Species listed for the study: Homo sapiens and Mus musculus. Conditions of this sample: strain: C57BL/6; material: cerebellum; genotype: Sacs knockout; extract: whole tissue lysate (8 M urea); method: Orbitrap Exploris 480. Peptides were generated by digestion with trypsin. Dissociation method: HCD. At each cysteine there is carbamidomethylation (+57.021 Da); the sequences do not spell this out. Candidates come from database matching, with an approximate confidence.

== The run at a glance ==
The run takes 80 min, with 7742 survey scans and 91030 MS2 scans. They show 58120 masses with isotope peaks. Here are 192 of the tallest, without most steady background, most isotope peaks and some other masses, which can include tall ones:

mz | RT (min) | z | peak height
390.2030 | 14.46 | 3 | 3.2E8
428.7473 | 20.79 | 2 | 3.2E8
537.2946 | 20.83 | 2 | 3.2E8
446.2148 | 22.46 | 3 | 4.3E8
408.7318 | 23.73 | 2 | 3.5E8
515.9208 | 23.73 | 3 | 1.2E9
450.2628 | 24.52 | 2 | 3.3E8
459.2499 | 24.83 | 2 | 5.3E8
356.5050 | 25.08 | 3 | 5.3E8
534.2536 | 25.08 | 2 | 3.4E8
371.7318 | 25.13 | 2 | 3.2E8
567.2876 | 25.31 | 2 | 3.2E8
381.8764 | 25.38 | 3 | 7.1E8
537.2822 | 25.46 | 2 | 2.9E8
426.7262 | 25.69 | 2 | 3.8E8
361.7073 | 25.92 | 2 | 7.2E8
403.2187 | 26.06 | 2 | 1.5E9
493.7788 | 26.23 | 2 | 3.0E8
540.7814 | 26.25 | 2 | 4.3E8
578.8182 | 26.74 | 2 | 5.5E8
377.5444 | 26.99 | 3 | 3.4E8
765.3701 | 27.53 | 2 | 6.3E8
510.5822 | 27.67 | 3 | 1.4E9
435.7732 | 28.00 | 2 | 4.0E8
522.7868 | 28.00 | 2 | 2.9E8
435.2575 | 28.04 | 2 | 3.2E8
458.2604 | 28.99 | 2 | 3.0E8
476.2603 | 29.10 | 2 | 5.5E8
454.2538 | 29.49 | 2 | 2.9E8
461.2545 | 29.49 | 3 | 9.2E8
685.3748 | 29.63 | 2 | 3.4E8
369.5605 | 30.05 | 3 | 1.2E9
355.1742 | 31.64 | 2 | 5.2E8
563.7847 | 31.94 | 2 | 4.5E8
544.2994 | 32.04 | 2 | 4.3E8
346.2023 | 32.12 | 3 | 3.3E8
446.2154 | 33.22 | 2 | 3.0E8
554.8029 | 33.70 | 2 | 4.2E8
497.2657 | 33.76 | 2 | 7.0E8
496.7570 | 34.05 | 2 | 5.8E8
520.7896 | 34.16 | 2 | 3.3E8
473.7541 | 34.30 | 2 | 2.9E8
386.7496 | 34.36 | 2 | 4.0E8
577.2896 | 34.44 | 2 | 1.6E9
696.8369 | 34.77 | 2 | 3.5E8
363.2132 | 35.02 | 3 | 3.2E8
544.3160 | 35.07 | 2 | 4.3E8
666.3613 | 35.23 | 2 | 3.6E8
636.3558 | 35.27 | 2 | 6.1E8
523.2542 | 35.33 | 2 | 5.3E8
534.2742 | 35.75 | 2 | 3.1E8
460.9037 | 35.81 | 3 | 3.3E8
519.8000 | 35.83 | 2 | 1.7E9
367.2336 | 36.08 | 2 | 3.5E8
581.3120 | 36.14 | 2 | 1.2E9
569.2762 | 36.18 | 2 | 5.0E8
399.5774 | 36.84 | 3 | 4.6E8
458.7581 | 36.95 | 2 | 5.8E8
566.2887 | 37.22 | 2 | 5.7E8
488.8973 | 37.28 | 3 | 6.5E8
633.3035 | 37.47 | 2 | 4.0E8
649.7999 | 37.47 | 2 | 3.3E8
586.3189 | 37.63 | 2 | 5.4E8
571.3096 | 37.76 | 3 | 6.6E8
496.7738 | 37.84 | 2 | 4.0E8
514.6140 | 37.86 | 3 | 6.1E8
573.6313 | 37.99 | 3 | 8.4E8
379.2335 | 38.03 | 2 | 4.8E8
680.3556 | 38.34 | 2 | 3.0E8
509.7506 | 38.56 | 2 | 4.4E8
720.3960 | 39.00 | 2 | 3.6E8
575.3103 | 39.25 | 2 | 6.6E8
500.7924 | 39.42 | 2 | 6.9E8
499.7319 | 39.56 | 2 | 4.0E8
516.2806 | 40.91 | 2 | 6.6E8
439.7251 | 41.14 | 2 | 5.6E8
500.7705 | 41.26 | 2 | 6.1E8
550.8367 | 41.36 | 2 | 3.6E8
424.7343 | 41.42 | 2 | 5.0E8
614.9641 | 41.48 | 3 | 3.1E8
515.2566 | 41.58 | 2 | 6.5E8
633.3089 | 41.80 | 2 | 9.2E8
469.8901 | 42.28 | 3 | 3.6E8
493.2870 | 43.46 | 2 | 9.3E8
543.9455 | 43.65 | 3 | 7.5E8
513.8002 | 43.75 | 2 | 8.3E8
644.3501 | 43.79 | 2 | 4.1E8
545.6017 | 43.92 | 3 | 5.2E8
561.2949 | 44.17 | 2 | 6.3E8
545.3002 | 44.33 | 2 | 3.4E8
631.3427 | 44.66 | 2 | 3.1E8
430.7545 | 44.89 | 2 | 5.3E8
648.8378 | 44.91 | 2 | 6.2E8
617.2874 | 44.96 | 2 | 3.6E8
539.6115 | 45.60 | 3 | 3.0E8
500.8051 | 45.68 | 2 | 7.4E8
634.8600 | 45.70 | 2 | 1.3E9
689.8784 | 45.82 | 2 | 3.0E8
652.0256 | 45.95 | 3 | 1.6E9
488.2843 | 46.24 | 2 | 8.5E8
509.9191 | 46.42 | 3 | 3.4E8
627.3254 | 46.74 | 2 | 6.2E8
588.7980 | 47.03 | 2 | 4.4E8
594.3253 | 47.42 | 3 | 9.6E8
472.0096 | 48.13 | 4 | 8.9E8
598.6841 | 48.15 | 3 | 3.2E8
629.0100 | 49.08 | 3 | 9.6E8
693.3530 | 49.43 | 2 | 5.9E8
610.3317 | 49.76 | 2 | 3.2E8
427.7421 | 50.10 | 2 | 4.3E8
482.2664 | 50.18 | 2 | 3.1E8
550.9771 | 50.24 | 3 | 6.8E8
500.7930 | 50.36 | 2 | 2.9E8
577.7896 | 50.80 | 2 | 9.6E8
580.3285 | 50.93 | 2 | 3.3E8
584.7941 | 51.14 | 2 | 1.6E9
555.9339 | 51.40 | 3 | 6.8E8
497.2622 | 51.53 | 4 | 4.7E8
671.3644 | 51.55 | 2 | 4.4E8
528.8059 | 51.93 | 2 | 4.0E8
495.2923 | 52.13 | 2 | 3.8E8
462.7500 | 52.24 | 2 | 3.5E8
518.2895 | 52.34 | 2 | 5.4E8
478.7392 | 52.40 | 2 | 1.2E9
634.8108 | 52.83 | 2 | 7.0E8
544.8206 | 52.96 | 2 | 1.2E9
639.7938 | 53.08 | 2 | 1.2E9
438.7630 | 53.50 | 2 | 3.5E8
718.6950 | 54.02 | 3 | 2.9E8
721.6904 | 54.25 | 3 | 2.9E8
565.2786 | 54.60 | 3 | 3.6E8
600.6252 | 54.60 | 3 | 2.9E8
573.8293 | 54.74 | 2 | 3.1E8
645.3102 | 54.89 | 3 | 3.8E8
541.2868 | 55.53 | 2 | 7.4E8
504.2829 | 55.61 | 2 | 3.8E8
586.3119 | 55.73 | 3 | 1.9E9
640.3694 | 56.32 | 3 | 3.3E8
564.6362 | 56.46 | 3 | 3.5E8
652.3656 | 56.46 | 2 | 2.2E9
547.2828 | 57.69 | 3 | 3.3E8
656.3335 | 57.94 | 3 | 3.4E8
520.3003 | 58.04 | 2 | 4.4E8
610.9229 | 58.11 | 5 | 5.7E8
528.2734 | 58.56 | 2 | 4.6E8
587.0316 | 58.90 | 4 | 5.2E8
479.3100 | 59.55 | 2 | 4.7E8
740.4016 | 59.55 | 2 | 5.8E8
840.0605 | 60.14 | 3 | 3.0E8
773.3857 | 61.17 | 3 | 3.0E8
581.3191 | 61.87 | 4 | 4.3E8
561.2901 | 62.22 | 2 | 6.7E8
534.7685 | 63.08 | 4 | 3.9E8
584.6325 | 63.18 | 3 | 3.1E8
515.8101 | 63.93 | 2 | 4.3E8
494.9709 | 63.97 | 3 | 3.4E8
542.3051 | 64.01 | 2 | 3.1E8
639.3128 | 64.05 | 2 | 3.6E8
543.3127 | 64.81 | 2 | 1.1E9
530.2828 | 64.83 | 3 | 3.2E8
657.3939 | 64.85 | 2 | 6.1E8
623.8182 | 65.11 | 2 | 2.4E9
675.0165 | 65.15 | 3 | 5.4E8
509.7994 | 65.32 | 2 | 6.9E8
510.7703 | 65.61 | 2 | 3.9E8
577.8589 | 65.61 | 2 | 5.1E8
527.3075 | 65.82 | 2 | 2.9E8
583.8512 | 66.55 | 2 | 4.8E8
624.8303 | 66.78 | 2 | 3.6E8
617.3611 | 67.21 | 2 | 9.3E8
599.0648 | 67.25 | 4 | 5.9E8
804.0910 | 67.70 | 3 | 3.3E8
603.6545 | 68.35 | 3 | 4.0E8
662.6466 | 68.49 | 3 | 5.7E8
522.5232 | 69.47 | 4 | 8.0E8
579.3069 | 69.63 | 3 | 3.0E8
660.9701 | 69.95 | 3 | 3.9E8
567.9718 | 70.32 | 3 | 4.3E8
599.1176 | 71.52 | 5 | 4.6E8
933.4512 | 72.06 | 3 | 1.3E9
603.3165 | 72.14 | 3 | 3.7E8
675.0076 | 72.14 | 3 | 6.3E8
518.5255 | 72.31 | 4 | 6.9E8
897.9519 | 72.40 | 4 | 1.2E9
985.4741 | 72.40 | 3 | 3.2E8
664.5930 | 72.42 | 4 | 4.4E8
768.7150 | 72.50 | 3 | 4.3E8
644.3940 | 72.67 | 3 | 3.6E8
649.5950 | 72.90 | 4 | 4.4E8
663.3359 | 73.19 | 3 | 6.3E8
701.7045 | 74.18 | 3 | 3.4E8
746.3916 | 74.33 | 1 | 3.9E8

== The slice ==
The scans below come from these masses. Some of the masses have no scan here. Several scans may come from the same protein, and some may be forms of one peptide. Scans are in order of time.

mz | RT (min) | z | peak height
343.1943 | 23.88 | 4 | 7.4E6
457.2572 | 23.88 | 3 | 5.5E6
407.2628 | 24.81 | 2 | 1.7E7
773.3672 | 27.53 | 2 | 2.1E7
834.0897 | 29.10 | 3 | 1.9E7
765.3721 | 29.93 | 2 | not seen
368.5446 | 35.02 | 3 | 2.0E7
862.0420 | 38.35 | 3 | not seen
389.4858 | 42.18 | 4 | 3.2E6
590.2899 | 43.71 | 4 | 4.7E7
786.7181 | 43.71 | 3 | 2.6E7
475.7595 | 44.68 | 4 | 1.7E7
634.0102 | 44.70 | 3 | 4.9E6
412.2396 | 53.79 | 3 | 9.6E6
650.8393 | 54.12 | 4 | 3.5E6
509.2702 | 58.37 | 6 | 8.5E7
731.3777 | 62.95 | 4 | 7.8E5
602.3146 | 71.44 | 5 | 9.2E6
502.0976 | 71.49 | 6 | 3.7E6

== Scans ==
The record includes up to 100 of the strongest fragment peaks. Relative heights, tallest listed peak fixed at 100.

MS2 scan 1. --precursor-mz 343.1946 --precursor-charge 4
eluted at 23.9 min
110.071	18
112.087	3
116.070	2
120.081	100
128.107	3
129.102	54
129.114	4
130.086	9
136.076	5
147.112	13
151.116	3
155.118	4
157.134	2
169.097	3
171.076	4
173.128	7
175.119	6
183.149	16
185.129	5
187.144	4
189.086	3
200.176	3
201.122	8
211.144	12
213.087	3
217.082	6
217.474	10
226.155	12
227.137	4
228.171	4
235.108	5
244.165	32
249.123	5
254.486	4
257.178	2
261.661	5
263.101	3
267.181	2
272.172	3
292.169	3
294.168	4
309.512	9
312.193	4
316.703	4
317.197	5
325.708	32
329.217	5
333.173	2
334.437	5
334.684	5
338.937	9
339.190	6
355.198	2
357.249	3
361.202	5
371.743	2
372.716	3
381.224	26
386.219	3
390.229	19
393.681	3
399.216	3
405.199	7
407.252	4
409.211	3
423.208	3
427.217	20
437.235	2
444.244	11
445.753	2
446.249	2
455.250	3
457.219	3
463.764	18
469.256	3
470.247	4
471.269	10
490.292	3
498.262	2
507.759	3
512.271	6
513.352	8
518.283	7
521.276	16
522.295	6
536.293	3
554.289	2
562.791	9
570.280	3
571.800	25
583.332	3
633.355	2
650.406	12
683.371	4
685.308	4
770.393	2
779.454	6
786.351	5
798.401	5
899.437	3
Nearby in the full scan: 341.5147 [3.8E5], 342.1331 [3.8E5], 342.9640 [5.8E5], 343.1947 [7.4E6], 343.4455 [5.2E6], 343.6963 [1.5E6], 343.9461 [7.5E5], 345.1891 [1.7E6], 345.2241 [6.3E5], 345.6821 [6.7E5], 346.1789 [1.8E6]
Peak labels:
- 147.112: y1
- 244.165: y2
- 357.249: y3
- 513.352: y4
- 257.178: y4 2+
- 650.406: y5
- 325.708: y5 2+
- 217.474: y5 3+
- 779.454: y6
- 390.229: y6 2+
- 463.764: y7 2+
- 309.512: y7 3+
- 521.276: y8 2+
- 571.800: y9 2+
- 228.171: b2
- 329.217: b3
- 444.244: b4
- 129.102: y1-H2O
- 130.086: y1-NH3
- 226.155: y2-H2O
- 227.137: y2-NH3
- 317.197: y5-NH3 2+
- 381.224: y6-H2O 2+
- 455.250: y7-NH3 2+
- 512.271: y8-H2O 2+
- 562.791: y9-H2O 2+
- 211.144: b2-NH3
- 312.193: b3-NH3
- 427.217: b4-NH3
- 200.176: a2
- 338.937: parent-NH3 4+
- 173.128: internal VT-CO
- 189.086: internal TD-CO
- 201.122: internal VT
- 217.082: internal TD
- 235.108: internal DF-CO
- 263.101: internal DF
- 294.168: internal HR
- 405.199: internal EHR-H2O
- 407.252: internal HRI
- 423.208: internal EHR
- 536.293: internal EHRI
- 570.280: internal FEHR
- 110.071: immonium H
- 112.087: immonium R-NH3
- 120.081: immonium F
- 129.114: immonium R
- 339.190: parent-NH3 4+ isotope
Rank 1: KVTDFEHRIPK (confidence 99%)
Protein: ATP-dependent 6-phosphofructokinase, platelet type (Pfkp, Q9WUA3)

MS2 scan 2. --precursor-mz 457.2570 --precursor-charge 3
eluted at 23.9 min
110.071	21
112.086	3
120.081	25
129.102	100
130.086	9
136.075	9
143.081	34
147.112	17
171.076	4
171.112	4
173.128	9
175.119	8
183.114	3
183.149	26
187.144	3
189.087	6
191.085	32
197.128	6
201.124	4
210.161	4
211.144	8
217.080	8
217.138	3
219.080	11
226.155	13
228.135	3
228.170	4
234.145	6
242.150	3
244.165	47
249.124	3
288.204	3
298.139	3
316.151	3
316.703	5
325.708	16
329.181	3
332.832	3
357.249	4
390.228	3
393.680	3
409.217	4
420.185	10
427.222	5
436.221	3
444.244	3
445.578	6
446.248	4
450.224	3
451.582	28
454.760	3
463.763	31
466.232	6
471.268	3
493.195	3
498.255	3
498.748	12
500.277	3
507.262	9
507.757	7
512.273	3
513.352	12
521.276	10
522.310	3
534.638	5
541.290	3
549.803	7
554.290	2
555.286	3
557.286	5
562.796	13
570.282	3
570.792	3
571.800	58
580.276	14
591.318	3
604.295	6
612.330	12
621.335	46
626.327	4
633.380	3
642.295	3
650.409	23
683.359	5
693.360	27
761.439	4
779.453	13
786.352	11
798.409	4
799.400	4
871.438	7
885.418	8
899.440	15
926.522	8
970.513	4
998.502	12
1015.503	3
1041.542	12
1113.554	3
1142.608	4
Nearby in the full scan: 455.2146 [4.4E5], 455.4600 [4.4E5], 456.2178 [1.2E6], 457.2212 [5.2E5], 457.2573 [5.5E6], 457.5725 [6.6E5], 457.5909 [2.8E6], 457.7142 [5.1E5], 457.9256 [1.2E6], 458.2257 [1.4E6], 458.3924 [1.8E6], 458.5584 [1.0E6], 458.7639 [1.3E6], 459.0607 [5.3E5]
Same neutral mass as scan 1, at another charge and at about the same time. The peaks in common include scan 1's y4, y5, y5 2+, y6, y6 2+, y7 2+, y8 2+ and y9 2+.
Peak labels:
- 147.112: y1
- 244.165: y2
- 357.249: y3
- 513.352: y4
- 650.409: y5
- 325.708: y5 2+
- 779.453: y6
- 390.228: y6 2+
- 926.522: y7
- 463.763: y7 2+
- 1041.542: y8
- 521.276: y8 2+
- 571.800: y9 2+
- 621.335: y10 2+
- 228.170: b2
- 444.244: b4
- 591.318: b5
- 507.262: b8 2+
- 612.330: b10 2+
- 129.102: y1-H2O
- 130.086: y1-NH3
- 226.155: y2-H2O
- 633.380: y5-NH3
- 761.439: y6-H2O
- 454.760: y7-H2O 2+
- 512.273: y8-H2O 2+
- 562.796: y9-H2O 2+
- 210.161: b2-H2O
- 211.144: b2-NH3
- 427.222: b4-NH3
- 498.255: b8-H2O 2+
- 498.748: b8-NH3 2+
- 555.286: b9-NH3 2+
- 451.582: parent-NH3 3+
- 173.128: internal VT-CO
- 183.114: internal VT-H2O
- 189.087: internal TD-CO
- 201.124: internal VT
- 217.080: internal TD
- 298.139: internal VTD-H2O
- 316.151: internal VTD
- 493.195: internal TDFE
- 110.071: immonium H
- 112.086: immonium R-NH3
- 120.081: immonium F
Rank 1: KVTDFEHRIPK (confidence 99%)
Protein: ATP-dependent 6-phosphofructokinase, platelet type (Pfkp, Q9WUA3)

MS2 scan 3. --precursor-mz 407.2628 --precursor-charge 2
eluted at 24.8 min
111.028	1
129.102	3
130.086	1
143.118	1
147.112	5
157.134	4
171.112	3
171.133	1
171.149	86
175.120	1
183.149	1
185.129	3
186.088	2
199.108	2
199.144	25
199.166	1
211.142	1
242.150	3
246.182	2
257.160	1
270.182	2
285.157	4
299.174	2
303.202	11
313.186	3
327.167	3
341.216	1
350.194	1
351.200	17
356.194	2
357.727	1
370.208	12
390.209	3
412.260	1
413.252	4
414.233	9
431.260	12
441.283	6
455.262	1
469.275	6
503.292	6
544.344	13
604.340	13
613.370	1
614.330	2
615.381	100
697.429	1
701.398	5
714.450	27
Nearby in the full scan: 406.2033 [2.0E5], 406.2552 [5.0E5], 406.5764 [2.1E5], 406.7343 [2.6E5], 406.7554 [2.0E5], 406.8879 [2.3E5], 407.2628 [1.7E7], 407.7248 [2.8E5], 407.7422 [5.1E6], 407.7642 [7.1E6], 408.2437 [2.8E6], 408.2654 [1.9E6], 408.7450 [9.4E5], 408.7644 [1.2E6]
Peak labels:
- 147.112: y1
- 246.182: y2
- 303.202: y3
- 431.260: y4
- 544.344: y5
- 615.381: y6
- 714.450: y7
- 357.727: y7 2+
- 199.144: b2
- 270.182: b3
- 129.102: y1-H2O
- 130.086: y1-NH3
- 413.252: y4-H2O
- 414.233: y4-NH3
- 697.429: y7-NH3
- 171.149: a2
- 143.118: internal VA-CO
- 157.134: internal AI-CO
- 171.112: internal VA
- 185.129: internal AI
- 186.088: internal QG
- 242.150: internal IQ
- 285.157: internal QGV
- 313.186: internal AIQ
- 370.208: internal AIQG
Rank 1: VVAIQGVK (confidence 99%)
Protein: Fibroblast growth factor 14 (Fgf14, P70379) (or a close relative)

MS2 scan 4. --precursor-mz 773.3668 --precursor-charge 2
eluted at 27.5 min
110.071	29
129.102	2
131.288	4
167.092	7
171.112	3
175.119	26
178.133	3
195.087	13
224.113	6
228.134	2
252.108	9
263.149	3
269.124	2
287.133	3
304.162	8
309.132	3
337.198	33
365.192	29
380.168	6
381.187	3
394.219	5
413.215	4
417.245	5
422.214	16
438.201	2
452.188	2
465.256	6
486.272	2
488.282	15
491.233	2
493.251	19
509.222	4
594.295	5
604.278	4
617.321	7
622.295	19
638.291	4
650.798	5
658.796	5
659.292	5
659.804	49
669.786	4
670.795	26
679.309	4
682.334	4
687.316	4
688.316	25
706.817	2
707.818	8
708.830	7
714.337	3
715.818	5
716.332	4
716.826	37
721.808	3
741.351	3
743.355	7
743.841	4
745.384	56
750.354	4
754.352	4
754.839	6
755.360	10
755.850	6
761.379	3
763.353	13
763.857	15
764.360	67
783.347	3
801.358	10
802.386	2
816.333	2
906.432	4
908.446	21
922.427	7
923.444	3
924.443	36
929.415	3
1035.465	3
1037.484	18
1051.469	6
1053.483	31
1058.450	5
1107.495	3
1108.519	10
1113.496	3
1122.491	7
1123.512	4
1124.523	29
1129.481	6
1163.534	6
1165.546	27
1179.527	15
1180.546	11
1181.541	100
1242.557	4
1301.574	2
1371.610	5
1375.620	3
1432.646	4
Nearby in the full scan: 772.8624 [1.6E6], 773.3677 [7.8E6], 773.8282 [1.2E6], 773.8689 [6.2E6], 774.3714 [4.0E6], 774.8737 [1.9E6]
Peak labels: no assignments
Rank 1: unassigned

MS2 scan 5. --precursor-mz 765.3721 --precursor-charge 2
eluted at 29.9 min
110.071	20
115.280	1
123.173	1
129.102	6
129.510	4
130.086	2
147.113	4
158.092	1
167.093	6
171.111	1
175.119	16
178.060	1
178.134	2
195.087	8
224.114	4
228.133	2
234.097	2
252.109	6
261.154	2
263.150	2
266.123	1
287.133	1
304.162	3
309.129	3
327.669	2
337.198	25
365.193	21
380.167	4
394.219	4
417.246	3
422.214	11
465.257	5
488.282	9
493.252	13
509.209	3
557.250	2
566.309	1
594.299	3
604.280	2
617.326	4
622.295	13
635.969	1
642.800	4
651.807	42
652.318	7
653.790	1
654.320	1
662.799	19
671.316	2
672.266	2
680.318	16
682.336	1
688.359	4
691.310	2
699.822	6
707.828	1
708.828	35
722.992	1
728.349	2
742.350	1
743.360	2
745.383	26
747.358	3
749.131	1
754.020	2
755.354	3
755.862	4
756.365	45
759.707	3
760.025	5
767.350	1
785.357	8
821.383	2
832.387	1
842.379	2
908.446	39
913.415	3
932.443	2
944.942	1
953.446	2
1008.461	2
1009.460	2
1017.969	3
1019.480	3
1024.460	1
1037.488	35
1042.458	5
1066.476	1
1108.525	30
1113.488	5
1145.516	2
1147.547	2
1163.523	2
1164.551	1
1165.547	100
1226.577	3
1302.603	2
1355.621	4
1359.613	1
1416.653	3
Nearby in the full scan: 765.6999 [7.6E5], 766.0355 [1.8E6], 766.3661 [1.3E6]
Peak labels:
- 175.119: y1
- 304.162: y2
- 417.246: y3
- 488.282: y4
- 617.326: y5
- 688.359: y6
- 745.383: y7
- 908.446: y8
- 1037.488: y9
- 1108.525: y10
- 1165.547: y11
- 1302.603: y12
- 651.807: y12 2+
- 680.318: y13 2+
- 1416.653: y14
- 708.828: y14 2+
- 171.111: b2
- 228.133: b3
- 365.193: b4
- 422.214: b5
- 493.252: b6
- 622.295: b7
- 785.357: b8
- 842.379: b9
- 913.415: b10
- 1042.458: b11
- 1113.488: b12
- 557.250: b12 2+
- 1226.577: b13
- 1355.621: b14
- 158.092: y1-NH3
- 287.133: y2-NH3
- 1019.480: y9-H2O
- 1147.547: y11-H2O
- 642.800: y12-H2O 2+
- 671.316: y13-H2O 2+
- 699.822: y14-H2O 2+
- 604.280: b7-H2O
- 767.350: b8-H2O
- 337.198: a4
- 394.219: a5
- 465.257: a6
- 594.299: a7
- 756.365: parent-H2O 2+
- 167.093: internal GH-CO
- 195.087: internal GH
- 252.109: internal GGH
- 266.123: internal HGA
- 309.129: internal GGHG
- 110.071: immonium H
Rank 1: IGGHGAEYGAEALER (confidence 99%)
Protein: Hemoglobin subunit alpha (Hba, P01942) (or a close relative)

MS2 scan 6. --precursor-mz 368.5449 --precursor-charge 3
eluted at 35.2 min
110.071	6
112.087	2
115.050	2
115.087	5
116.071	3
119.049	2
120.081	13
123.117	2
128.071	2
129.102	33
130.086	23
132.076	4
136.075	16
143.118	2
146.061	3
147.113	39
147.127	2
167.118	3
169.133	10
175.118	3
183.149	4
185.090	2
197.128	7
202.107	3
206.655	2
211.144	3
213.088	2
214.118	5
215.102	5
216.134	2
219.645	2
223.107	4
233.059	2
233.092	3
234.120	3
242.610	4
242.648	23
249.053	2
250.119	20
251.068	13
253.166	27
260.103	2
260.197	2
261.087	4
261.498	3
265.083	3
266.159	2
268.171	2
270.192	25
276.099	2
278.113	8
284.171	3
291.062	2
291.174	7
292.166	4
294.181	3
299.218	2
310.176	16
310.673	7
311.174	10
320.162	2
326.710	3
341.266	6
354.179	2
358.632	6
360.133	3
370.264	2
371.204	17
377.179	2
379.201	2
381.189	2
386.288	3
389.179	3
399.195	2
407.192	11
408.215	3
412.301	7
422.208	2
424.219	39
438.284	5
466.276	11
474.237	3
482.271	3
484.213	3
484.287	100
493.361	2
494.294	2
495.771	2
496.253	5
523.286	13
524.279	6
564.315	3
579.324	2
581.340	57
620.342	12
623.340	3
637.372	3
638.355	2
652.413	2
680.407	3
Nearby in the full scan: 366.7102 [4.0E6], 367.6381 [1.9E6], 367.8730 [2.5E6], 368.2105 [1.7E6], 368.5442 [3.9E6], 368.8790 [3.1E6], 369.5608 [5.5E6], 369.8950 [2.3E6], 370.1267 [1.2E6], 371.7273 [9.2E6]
Peak labels: no assignments
Rank 1: unknown

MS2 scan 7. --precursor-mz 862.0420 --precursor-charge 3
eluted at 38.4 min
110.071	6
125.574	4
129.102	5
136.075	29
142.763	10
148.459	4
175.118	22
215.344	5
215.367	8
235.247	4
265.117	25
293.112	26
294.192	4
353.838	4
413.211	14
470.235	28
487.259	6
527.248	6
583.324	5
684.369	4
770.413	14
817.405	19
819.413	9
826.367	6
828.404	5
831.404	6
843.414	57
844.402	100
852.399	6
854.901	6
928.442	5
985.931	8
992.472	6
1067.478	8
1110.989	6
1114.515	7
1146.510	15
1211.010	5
Peak labels:
- 527.248: y4
- 992.472: y8
- 854.901: y15 2+
- 928.442: y16 2+
- 985.931: y17 2+
- 1067.478: y18 2+
- 1110.989: y19 2+
- 1146.510: y20 2+
- 1211.010: y21 2+
- 293.112: b2
- 265.117: a2
- 110.071: immonium H
- 136.075: immonium Y
Rank 1: YEASYDM[+15.9949]SDSGKLESLQHHEEL (confidence 90%)
Protein: ATP-dependent 6-phosphofructokinase, platelet type (Pfkp, Q9WUA3)

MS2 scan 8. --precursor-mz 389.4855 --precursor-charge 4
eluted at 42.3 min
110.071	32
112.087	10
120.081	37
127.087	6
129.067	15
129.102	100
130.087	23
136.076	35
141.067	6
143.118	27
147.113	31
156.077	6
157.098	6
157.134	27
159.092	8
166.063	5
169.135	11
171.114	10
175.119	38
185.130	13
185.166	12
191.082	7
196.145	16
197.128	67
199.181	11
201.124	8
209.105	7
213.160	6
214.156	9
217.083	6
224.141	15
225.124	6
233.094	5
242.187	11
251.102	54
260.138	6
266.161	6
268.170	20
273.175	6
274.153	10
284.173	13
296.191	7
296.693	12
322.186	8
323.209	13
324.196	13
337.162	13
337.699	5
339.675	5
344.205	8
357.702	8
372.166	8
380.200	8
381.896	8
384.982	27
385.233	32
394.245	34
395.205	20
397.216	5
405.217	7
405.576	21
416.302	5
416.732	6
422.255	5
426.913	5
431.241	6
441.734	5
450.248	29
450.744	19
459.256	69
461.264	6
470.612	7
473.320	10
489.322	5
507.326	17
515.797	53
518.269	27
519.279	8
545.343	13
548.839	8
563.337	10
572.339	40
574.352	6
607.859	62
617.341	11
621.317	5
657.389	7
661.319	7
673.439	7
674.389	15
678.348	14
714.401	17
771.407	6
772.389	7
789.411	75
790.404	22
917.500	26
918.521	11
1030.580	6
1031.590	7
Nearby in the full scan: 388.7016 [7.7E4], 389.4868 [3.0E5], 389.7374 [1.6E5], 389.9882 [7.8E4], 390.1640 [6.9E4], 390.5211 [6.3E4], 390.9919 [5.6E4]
Peak labels:
- 147.113: y1
- 416.302: y3
- 545.343: y4
- 273.175: y4 2+
- 674.389: y5
- 337.699: y5 2+
- 789.411: y6
- 395.205: y6 2+
- 917.500: y7
- 459.256: y7 2+
- 1030.580: y8
- 515.797: y8 2+
- 344.205: y8 3+
- 572.339: y9 2+
- 381.896: y9 3+
- 607.859: y10 2+
- 405.576: y10 3+
- 657.389: y11 2+
- 129.102: y1-H2O
- 130.087: y1-NH3
- 242.187: y2-H2O
- 771.407: y6-H2O
- 772.389: y6-NH3
- 450.248: y7-H2O 2+
- 450.744: y7-NH3 2+
- 563.337: y9-H2O 2+
- 224.141: b2-H2O
- 225.124: b2-NH3
- 323.209: b3-H2O
- 324.196: b3-NH3
- 394.245: b4-H2O
- 507.326: b5-H2O
- 214.156: a2
- 384.982: parent-H2O 4+
- 385.233: parent-NH3 4+
- 143.118: internal VA-CO
- 157.134: internal AL-CO
- 171.114: internal VA
- 185.130: internal AL
- 185.166: internal LV-CO
- 213.160: internal LV
- 112.087: immonium R-NH3
- 1031.590: y8 isotope
Rank 1: QLVALLKDEERLK (confidence 99%)
Protein: Epsin-2 (Epn2, Q8CHU3)

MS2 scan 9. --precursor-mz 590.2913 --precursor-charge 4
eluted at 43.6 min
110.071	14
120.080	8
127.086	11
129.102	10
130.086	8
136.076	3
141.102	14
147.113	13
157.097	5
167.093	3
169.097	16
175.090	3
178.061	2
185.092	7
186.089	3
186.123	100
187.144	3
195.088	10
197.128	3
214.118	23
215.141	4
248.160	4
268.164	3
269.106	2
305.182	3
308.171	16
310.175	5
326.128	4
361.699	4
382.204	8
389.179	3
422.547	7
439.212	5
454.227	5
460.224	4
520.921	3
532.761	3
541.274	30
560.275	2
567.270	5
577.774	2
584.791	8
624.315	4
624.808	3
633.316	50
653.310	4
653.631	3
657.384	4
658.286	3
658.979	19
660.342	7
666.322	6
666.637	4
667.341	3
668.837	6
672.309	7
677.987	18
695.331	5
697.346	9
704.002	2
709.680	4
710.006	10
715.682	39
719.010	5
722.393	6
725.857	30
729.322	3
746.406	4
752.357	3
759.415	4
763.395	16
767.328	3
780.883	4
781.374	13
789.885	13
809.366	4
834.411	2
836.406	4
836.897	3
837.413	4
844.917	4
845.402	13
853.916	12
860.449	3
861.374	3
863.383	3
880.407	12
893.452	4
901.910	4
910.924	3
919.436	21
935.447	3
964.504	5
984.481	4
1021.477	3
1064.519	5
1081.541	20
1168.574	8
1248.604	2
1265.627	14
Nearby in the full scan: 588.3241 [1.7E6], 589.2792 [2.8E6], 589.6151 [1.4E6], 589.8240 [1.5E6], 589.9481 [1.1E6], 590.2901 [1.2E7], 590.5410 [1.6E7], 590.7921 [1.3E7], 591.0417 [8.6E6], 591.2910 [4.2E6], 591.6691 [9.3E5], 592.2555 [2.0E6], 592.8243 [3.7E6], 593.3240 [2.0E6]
Peak labels:
- 147.113: y1
- 248.160: y2
- 305.182: y3
- 722.393: y6
- 361.699: y6 2+
- 837.413: y7
- 984.481: y8
- 1081.541: y9
- 541.274: y9 2+
- 1168.574: y10
- 584.791: y10 2+
- 1265.627: y11
- 633.316: y11 2+
- 422.547: y11 3+
- 668.837: y12 2+
- 697.346: y13 2+
- 725.857: y14 2+
- 789.885: y15 2+
- 853.916: y16 2+
- 919.436: y17 2+
- 658.979: y18 3+
- 677.987: y19 3+
- 715.682: y20 3+
- 214.118: b2
- 129.102: y1-H2O
- 130.086: y1-NH3
- 1064.519: y9-NH3
- 532.761: y9-NH3 2+
- 1248.604: y11-NH3
- 624.315: y11-H2O 2+
- 624.808: y11-NH3 2+
- 780.883: y15-H2O 2+
- 781.374: y15-NH3 2+
- 844.917: y16-H2O 2+
- 845.402: y16-NH3 2+
- 910.924: y17-NH3 2+
- 310.175: b3-NH3
- 752.357: b15-H2O 2+
- 186.123: a2
- 141.102: internal AP-CO
- 157.097: internal PS-CO
- 167.093: internal GH-CO
- 169.097: internal AP
- 185.092: internal PS
- 186.089: internal QG
- 195.088: internal GH
- 269.106: internal HM
- 308.171: internal LGH
- 326.128: internal GHM
- 439.212: internal LGHM
- 110.071: immonium H
- 120.080: immonium F
Rank 1: NVLGHMQQGGAPSPFDRNFGTK (confidence 99%)
Protein: ATP-dependent 6-phosphofructokinase, platelet type (Pfkp, Q9WUA3)

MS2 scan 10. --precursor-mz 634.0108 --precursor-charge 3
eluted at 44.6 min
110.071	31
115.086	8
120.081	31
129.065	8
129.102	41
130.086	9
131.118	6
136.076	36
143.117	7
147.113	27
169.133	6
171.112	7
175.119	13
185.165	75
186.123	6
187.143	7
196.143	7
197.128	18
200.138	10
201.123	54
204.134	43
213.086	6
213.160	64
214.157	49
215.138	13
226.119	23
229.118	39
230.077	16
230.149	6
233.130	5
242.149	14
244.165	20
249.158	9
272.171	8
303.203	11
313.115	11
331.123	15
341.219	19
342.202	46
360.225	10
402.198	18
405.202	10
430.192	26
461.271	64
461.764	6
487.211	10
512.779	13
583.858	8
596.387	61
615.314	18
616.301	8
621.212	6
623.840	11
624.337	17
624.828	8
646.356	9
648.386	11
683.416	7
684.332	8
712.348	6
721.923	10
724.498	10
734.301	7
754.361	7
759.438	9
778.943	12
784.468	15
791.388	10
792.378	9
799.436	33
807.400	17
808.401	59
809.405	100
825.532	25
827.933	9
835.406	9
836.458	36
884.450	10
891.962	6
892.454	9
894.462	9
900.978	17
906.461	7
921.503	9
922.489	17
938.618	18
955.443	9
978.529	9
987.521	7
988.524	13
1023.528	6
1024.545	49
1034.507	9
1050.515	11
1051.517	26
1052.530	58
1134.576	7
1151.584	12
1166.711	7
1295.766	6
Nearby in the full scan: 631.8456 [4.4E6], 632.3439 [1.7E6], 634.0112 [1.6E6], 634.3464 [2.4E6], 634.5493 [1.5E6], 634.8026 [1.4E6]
Peak labels:
- 147.113: y1
- 596.387: y5
- 825.532: y7
- 938.618: y8
- 1295.766: y11
- 648.386: y11 2+
- 721.923: y12 2+
- 778.943: y13 2+
- 836.458: y14 2+
- 900.978: y15 2+
- 229.118: b2
- 734.301: b6
- 129.102: y1-H2O
- 130.086: y1-NH3
- 891.962: y15-H2O 2+
- 201.123: a2
- 342.202: internal DII
- 120.081: immonium F
Rank 1: VEDNFEDIITKPPVRK (confidence 99%)
Protein: Cytoplasmic dynein 1 light intermediate chain 1 (Dync1li1, Q8R1Q8)

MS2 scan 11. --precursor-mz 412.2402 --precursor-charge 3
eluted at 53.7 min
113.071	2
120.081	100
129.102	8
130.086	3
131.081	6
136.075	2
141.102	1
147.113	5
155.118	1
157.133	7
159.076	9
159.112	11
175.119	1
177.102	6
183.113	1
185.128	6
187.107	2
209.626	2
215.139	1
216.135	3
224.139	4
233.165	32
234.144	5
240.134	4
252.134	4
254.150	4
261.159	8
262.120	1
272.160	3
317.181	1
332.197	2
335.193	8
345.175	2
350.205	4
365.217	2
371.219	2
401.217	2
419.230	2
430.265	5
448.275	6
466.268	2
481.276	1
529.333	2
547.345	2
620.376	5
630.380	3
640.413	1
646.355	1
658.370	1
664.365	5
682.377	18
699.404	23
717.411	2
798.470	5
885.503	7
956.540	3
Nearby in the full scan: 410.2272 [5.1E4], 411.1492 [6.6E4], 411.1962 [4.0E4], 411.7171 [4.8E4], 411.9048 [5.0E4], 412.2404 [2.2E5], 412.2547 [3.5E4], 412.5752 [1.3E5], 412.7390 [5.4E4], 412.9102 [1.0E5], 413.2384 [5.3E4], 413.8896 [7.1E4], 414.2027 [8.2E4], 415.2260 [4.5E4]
Peak labels:
- 147.113: y1
- 234.144: y2
- 335.193: y3
- 448.275: y4
- 547.345: y5
- 630.380: y6
- 717.411: y7
- 261.159: b2
- 332.197: b3
- 419.230: b4
- 129.102: y1-H2O
- 130.086: y1-NH3
- 216.135: y2-H2O
- 317.181: y3-H2O
- 430.265: y4-H2O
- 529.333: y5-H2O
- 699.404: y7-H2O
- 350.205: y7-H2O 2+
- 798.470: y8-H2O
- 885.503: y9-H2O
- 956.540: y10-H2O
- 401.217: b4-H2O
- 233.165: a2
- 131.081: internal AS-CO
- 155.118: internal T[-18.0106]V-CO
- 157.133: internal LA-CO
- 159.076: internal AS
- 159.112: internal SV-CO
- 183.113: internal T[-18.0106]V
- 185.128: internal LA
- 187.107: internal SV
- 215.139: internal LT
- 254.150: internal LAS-H2O
- 272.160: internal LAS
- 345.175: internal ASVS
- 120.081: immonium F
Rank 1: FLASVST[-18.0106]VLTSK (confidence 40%); alternatively FIASVST[-18.0106]VLTSK (confidence 40%); alternatively FLASVS[-18.0106]TVLTSK (confidence 5%)
Protein: Hemoglobin subunit alpha (Hba, P01942) (or a close relative)

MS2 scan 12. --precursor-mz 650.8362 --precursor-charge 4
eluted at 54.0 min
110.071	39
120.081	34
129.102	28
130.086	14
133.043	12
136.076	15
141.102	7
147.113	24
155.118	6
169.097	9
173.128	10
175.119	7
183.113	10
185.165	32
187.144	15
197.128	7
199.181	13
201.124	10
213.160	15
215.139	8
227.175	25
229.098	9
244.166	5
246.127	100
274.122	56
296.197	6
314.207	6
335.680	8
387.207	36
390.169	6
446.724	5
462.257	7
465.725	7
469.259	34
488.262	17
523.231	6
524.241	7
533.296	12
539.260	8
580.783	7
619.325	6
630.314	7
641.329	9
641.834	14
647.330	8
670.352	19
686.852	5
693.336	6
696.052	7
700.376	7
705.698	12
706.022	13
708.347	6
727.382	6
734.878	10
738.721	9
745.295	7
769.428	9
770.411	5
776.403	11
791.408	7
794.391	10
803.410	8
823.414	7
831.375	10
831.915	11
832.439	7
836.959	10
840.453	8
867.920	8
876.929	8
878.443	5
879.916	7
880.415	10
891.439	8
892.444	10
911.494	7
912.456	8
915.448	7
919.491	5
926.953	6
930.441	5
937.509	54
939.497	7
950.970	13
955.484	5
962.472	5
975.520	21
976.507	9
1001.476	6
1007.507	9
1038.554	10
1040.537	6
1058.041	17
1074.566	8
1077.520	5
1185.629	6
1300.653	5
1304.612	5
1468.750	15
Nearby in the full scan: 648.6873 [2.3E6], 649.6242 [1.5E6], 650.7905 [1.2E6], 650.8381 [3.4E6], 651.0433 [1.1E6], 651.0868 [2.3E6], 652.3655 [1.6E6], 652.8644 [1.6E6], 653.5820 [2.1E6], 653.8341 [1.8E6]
Peak labels:
- 147.113: y1
- 462.257: y4
- 533.296: y5
- 670.352: y6
- 335.680: y6 2+
- 769.428: y7
- 840.453: y8
- 937.509: y9
- 469.259: y9 2+
- 1038.554: y10
- 1185.629: y11
- 1300.653: y12
- 1468.750: y14
- 734.878: y14 2+
- 803.410: y15 2+
- 915.448: y17 2+
- 950.970: y18 2+
- 1007.507: y19 2+
- 1058.041: y20 2+
- 705.698: y20 3+
- 738.721: y21 3+
- 776.403: y22 3+
- 274.122: b2
- 387.207: b3
- 708.347: b13 2+
- 129.102: y1-H2O
- 130.086: y1-NH3
- 919.491: y9-H2O
- 794.391: y15-H2O 2+
- 641.834: b12-H2O 2+
- 823.414: b15-H2O 2+
- 133.043: a1
- 246.127: a2
- 141.102: internal PA-CO
- 169.097: internal PA
- 173.128: internal VT-CO
- 183.113: internal VT-H2O
- 185.165: internal LV-CO
- 187.144: internal TL-CO
- 197.128: internal TL-H2O
- 199.181: internal LL-CO
- 201.124: internal VT
- 213.160: internal LV
- 215.139: internal TL
- 227.175: internal LL
- 296.197: internal LVT-H2O
- 314.207: internal LVT
- 110.071: immonium H
- 120.081: immonium F
Rank 1: CLLVTLASHHPADFTPAVHASLDK (confidence 99%)
Protein: Hemoglobin subunit alpha (Hba, P01942) (or a close relative)

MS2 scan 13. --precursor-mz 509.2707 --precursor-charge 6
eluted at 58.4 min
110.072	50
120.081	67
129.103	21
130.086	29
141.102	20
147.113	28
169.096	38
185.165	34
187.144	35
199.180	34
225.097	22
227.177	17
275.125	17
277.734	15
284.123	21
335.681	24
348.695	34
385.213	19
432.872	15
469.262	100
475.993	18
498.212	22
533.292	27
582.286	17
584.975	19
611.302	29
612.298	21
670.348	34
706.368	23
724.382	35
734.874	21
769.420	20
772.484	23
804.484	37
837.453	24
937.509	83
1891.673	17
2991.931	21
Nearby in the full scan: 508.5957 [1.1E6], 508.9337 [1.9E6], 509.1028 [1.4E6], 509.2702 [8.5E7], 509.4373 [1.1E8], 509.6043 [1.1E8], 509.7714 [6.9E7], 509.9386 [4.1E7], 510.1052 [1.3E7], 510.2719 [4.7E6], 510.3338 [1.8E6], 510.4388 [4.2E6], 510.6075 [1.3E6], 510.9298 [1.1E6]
Against scan 12, this peptide measures about 450.26 Da heavier. Recurring here: scan 12's y1, y5, y6, y6 2+, y7, y9, y9 2+ and y14 2+. Shifted by that mass: that scan's b2 to 724.382 (b6 here), b3 to 837.453 (b7 here).
Peak labels:
- 147.113: y1
- 533.292: y5
- 670.348: y6
- 335.681: y6 2+
- 769.420: y7
- 385.213: y7 2+
- 937.509: y9
- 469.262: y9 2+
- 734.874: y14 2+
- 227.177: b2
- 611.302: b5
- 724.382: b6
- 837.453: b7
- 129.103: y1-H2O
- 130.086: y1-NH3
- 706.368: b6-H2O
- 199.180: a2
- 141.102: internal PA-CO
- 169.096: internal PA
- 225.097: internal SH
- 275.125: internal HH
- 284.123: internal PAD
- 498.212: internal LSHC
- 110.072: immonium H
- 120.081: immonium F
Rank 1: LLSHCLLVTLASHHPADFTPAVHASLDK (confidence 90%)
Protein: Hemoglobin subunit alpha (Hba, P01942) (or a close relative)

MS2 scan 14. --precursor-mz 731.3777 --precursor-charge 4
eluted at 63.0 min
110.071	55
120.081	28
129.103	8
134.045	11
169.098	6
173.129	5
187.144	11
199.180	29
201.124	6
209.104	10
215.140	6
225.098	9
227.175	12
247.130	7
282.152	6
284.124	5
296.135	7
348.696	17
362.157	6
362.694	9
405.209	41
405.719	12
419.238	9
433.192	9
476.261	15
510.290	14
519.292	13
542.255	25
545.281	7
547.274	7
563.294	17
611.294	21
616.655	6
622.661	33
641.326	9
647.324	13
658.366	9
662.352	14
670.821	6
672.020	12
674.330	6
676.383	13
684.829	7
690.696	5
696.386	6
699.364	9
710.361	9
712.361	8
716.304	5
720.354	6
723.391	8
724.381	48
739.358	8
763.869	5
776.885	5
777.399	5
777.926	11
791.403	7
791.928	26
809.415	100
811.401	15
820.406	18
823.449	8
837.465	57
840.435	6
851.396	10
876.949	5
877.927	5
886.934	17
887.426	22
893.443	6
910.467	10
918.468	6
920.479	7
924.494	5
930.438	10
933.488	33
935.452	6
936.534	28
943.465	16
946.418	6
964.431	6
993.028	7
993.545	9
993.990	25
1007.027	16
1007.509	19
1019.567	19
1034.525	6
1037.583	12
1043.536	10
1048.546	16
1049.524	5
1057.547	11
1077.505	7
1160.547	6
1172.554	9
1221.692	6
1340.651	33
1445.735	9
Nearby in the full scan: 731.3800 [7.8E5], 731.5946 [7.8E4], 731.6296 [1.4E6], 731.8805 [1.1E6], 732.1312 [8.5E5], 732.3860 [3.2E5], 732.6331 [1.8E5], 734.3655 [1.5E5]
Against scan 13, this peptide measures about 128.10 Da lighter. Recurring here: scan 13's b2, b5, b6 and b7. Shifted by that mass, divided by the ion's charge: that scan's y6 to 542.255 (y5 here), y7 to 641.326 (y6 here), y9 to 809.415 (y8 here), y9 2+ to 405.209 (y8 2+ here), y14 2+ to 670.821 (y13 2+ here).
Peak labels:
- 134.045: y1
- 247.130: y2
- 542.255: y5
- 641.326: y6
- 712.361: y7
- 809.415: y8
- 405.209: y8 2+
- 910.467: y9
- 1057.547: y10
- 1172.554: y11
- 1340.651: y13
- 670.821: y13 2+
- 739.358: y14 2+
- 851.396: y16 2+
- 886.934: y17 2+
- 943.465: y18 2+
- 993.990: y19 2+
- 1043.536: y20 2+
- 227.175: b2
- 611.294: b5
- 724.381: b6
- 362.694: b6 2+
- 837.465: b7
- 419.238: b7 2+
- 936.534: b8
- 1037.583: b9
- 519.292: b9 2+
- 1221.692: b11
- 723.391: b13 2+
- 791.928: b14 2+
- 933.488: b17 2+
- 622.661: b17 3+
- 1007.027: b18 2+
- 791.403: y8-H2O
- 877.927: y17-H2O 2+
- 1034.525: y20-H2O 2+
- 1019.567: b9-H2O
- 510.290: b9-H2O 2+
- 924.494: b17-H2O 2+
- 1048.546: b19-H2O 2+
- 199.180: a2
- 696.386: a6
- 169.098: internal PA
- 173.129: internal LS-CO
- 187.144: internal TL-CO
- 201.124: internal LS
- 209.104: internal HA
- 215.140: internal TL
- 225.098: internal SH
- 284.124: internal PAD
- 296.135: internal ASH
- 362.157: internal SHH
- 433.192: internal ASHH
- 476.261: internal PAVHA
- 563.294: internal PAVHAS
- 110.071: immonium H
- 120.081: immonium F
Rank 1: LLSHCLLVTLASHHPADFTPAVHASLD (confidence 99%)
Protein: Hemoglobin subunit alpha (Hba, P01942) (or a close relative)

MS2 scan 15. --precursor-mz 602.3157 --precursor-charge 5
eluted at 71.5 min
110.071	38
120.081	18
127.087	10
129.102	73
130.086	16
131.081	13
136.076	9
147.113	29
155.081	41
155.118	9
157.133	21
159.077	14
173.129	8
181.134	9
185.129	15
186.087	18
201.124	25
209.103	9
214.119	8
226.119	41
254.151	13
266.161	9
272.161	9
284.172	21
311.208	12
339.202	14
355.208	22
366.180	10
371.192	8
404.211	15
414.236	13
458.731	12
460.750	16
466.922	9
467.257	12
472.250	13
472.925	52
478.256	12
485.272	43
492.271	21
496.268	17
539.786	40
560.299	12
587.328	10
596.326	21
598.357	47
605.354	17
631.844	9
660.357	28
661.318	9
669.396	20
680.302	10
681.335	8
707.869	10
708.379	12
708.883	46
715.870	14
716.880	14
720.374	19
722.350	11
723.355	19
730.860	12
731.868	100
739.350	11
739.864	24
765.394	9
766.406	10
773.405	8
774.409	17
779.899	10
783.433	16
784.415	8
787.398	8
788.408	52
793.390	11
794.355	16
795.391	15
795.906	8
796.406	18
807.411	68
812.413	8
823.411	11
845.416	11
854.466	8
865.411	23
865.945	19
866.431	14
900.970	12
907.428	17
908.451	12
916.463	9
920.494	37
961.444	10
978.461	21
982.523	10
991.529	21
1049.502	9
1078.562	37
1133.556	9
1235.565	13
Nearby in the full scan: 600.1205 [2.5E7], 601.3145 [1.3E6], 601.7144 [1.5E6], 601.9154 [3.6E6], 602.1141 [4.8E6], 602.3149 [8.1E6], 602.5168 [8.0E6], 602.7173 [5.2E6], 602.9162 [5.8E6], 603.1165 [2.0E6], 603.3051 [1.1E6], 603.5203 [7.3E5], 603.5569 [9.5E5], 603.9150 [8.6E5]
Peak labels: no assignments
Rank 1: none found

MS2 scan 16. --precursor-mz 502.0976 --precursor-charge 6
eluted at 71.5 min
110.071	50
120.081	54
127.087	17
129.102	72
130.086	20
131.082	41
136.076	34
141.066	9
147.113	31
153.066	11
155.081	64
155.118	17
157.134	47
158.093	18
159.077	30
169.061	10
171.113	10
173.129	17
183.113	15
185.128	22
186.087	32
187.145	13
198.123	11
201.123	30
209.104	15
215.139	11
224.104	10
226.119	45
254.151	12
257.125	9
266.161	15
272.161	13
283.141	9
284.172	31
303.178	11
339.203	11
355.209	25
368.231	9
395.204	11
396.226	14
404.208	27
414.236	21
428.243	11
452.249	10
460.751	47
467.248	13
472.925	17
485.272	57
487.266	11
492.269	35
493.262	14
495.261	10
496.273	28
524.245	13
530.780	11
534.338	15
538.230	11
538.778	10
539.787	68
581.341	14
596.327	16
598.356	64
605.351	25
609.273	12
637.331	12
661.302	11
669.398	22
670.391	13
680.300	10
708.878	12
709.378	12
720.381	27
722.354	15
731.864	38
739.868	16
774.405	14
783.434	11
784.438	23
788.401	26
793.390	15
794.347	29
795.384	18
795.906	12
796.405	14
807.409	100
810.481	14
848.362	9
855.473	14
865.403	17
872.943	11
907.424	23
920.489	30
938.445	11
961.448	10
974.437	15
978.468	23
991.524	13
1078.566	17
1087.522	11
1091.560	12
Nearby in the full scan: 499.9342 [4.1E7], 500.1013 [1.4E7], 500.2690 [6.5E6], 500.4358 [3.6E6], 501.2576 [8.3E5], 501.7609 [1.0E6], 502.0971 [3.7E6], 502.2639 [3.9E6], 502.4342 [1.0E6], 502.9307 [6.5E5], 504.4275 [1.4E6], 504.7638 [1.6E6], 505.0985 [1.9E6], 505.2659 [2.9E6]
Peak labels: no assignments
Rank 1: unknown

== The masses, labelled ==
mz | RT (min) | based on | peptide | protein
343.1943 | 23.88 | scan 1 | KVTDFEHRIPK | Pfkp
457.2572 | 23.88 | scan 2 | KVTDFEHRIPK | Pfkp
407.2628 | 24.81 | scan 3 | VVAIQGVK | Fgf14 (or a close relative)
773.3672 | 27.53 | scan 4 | unknown | -
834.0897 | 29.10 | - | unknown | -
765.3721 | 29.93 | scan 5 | IGGHGAEYGAEALER | Hba (or a close relative)
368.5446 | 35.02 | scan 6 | unknown | -
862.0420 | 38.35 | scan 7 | YEASYDM[+15.9949]SDSGKLESLQHHEEL | Pfkp
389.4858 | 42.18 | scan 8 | QLVALLKDEERLK | Epn2
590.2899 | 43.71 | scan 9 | NVLGHMQQGGAPSPFDRNFGTK | Pfkp
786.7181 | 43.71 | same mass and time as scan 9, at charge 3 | NVLGHMQQGGAPSPFDRNFGTK | Pfkp
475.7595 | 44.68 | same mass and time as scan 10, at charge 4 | VEDNFEDIITKPPVRK | Dync1li1
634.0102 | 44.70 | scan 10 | VEDNFEDIITKPPVRK | Dync1li1
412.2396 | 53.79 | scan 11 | FLASVST[-18.0106]VLTSK (site uncertain) | Hba (or a close relative)
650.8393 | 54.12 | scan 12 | CLLVTLASHHPADFTPAVHASLDK | Hba (or a close relative)
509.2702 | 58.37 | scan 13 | LLSHCLLVTLASHHPADFTPAVHASLDK | Hba (or a close relative)
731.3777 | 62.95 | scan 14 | LLSHCLLVTLASHHPADFTPAVHASLD | Hba (or a close relative)
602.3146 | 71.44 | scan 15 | unknown | -
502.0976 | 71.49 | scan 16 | unknown | -

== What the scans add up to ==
- Scans 1, 2, 7 and 9: 3 peptides of ATP-dependent 6-phosphofructokinase, platelet type (Pfkp, Q9WUA3). These scans cover residues 666-687, 736-746 and 763-784 of its 784 residues.
- Scans 5, 11, 12, 13 and 14: 5 peptides of Hemoglobin subunit alpha (Hba, P01942). These scans cover residues 18-32 and 101-140 of its 142 residues. 1 of the peptides could also come from a close relative.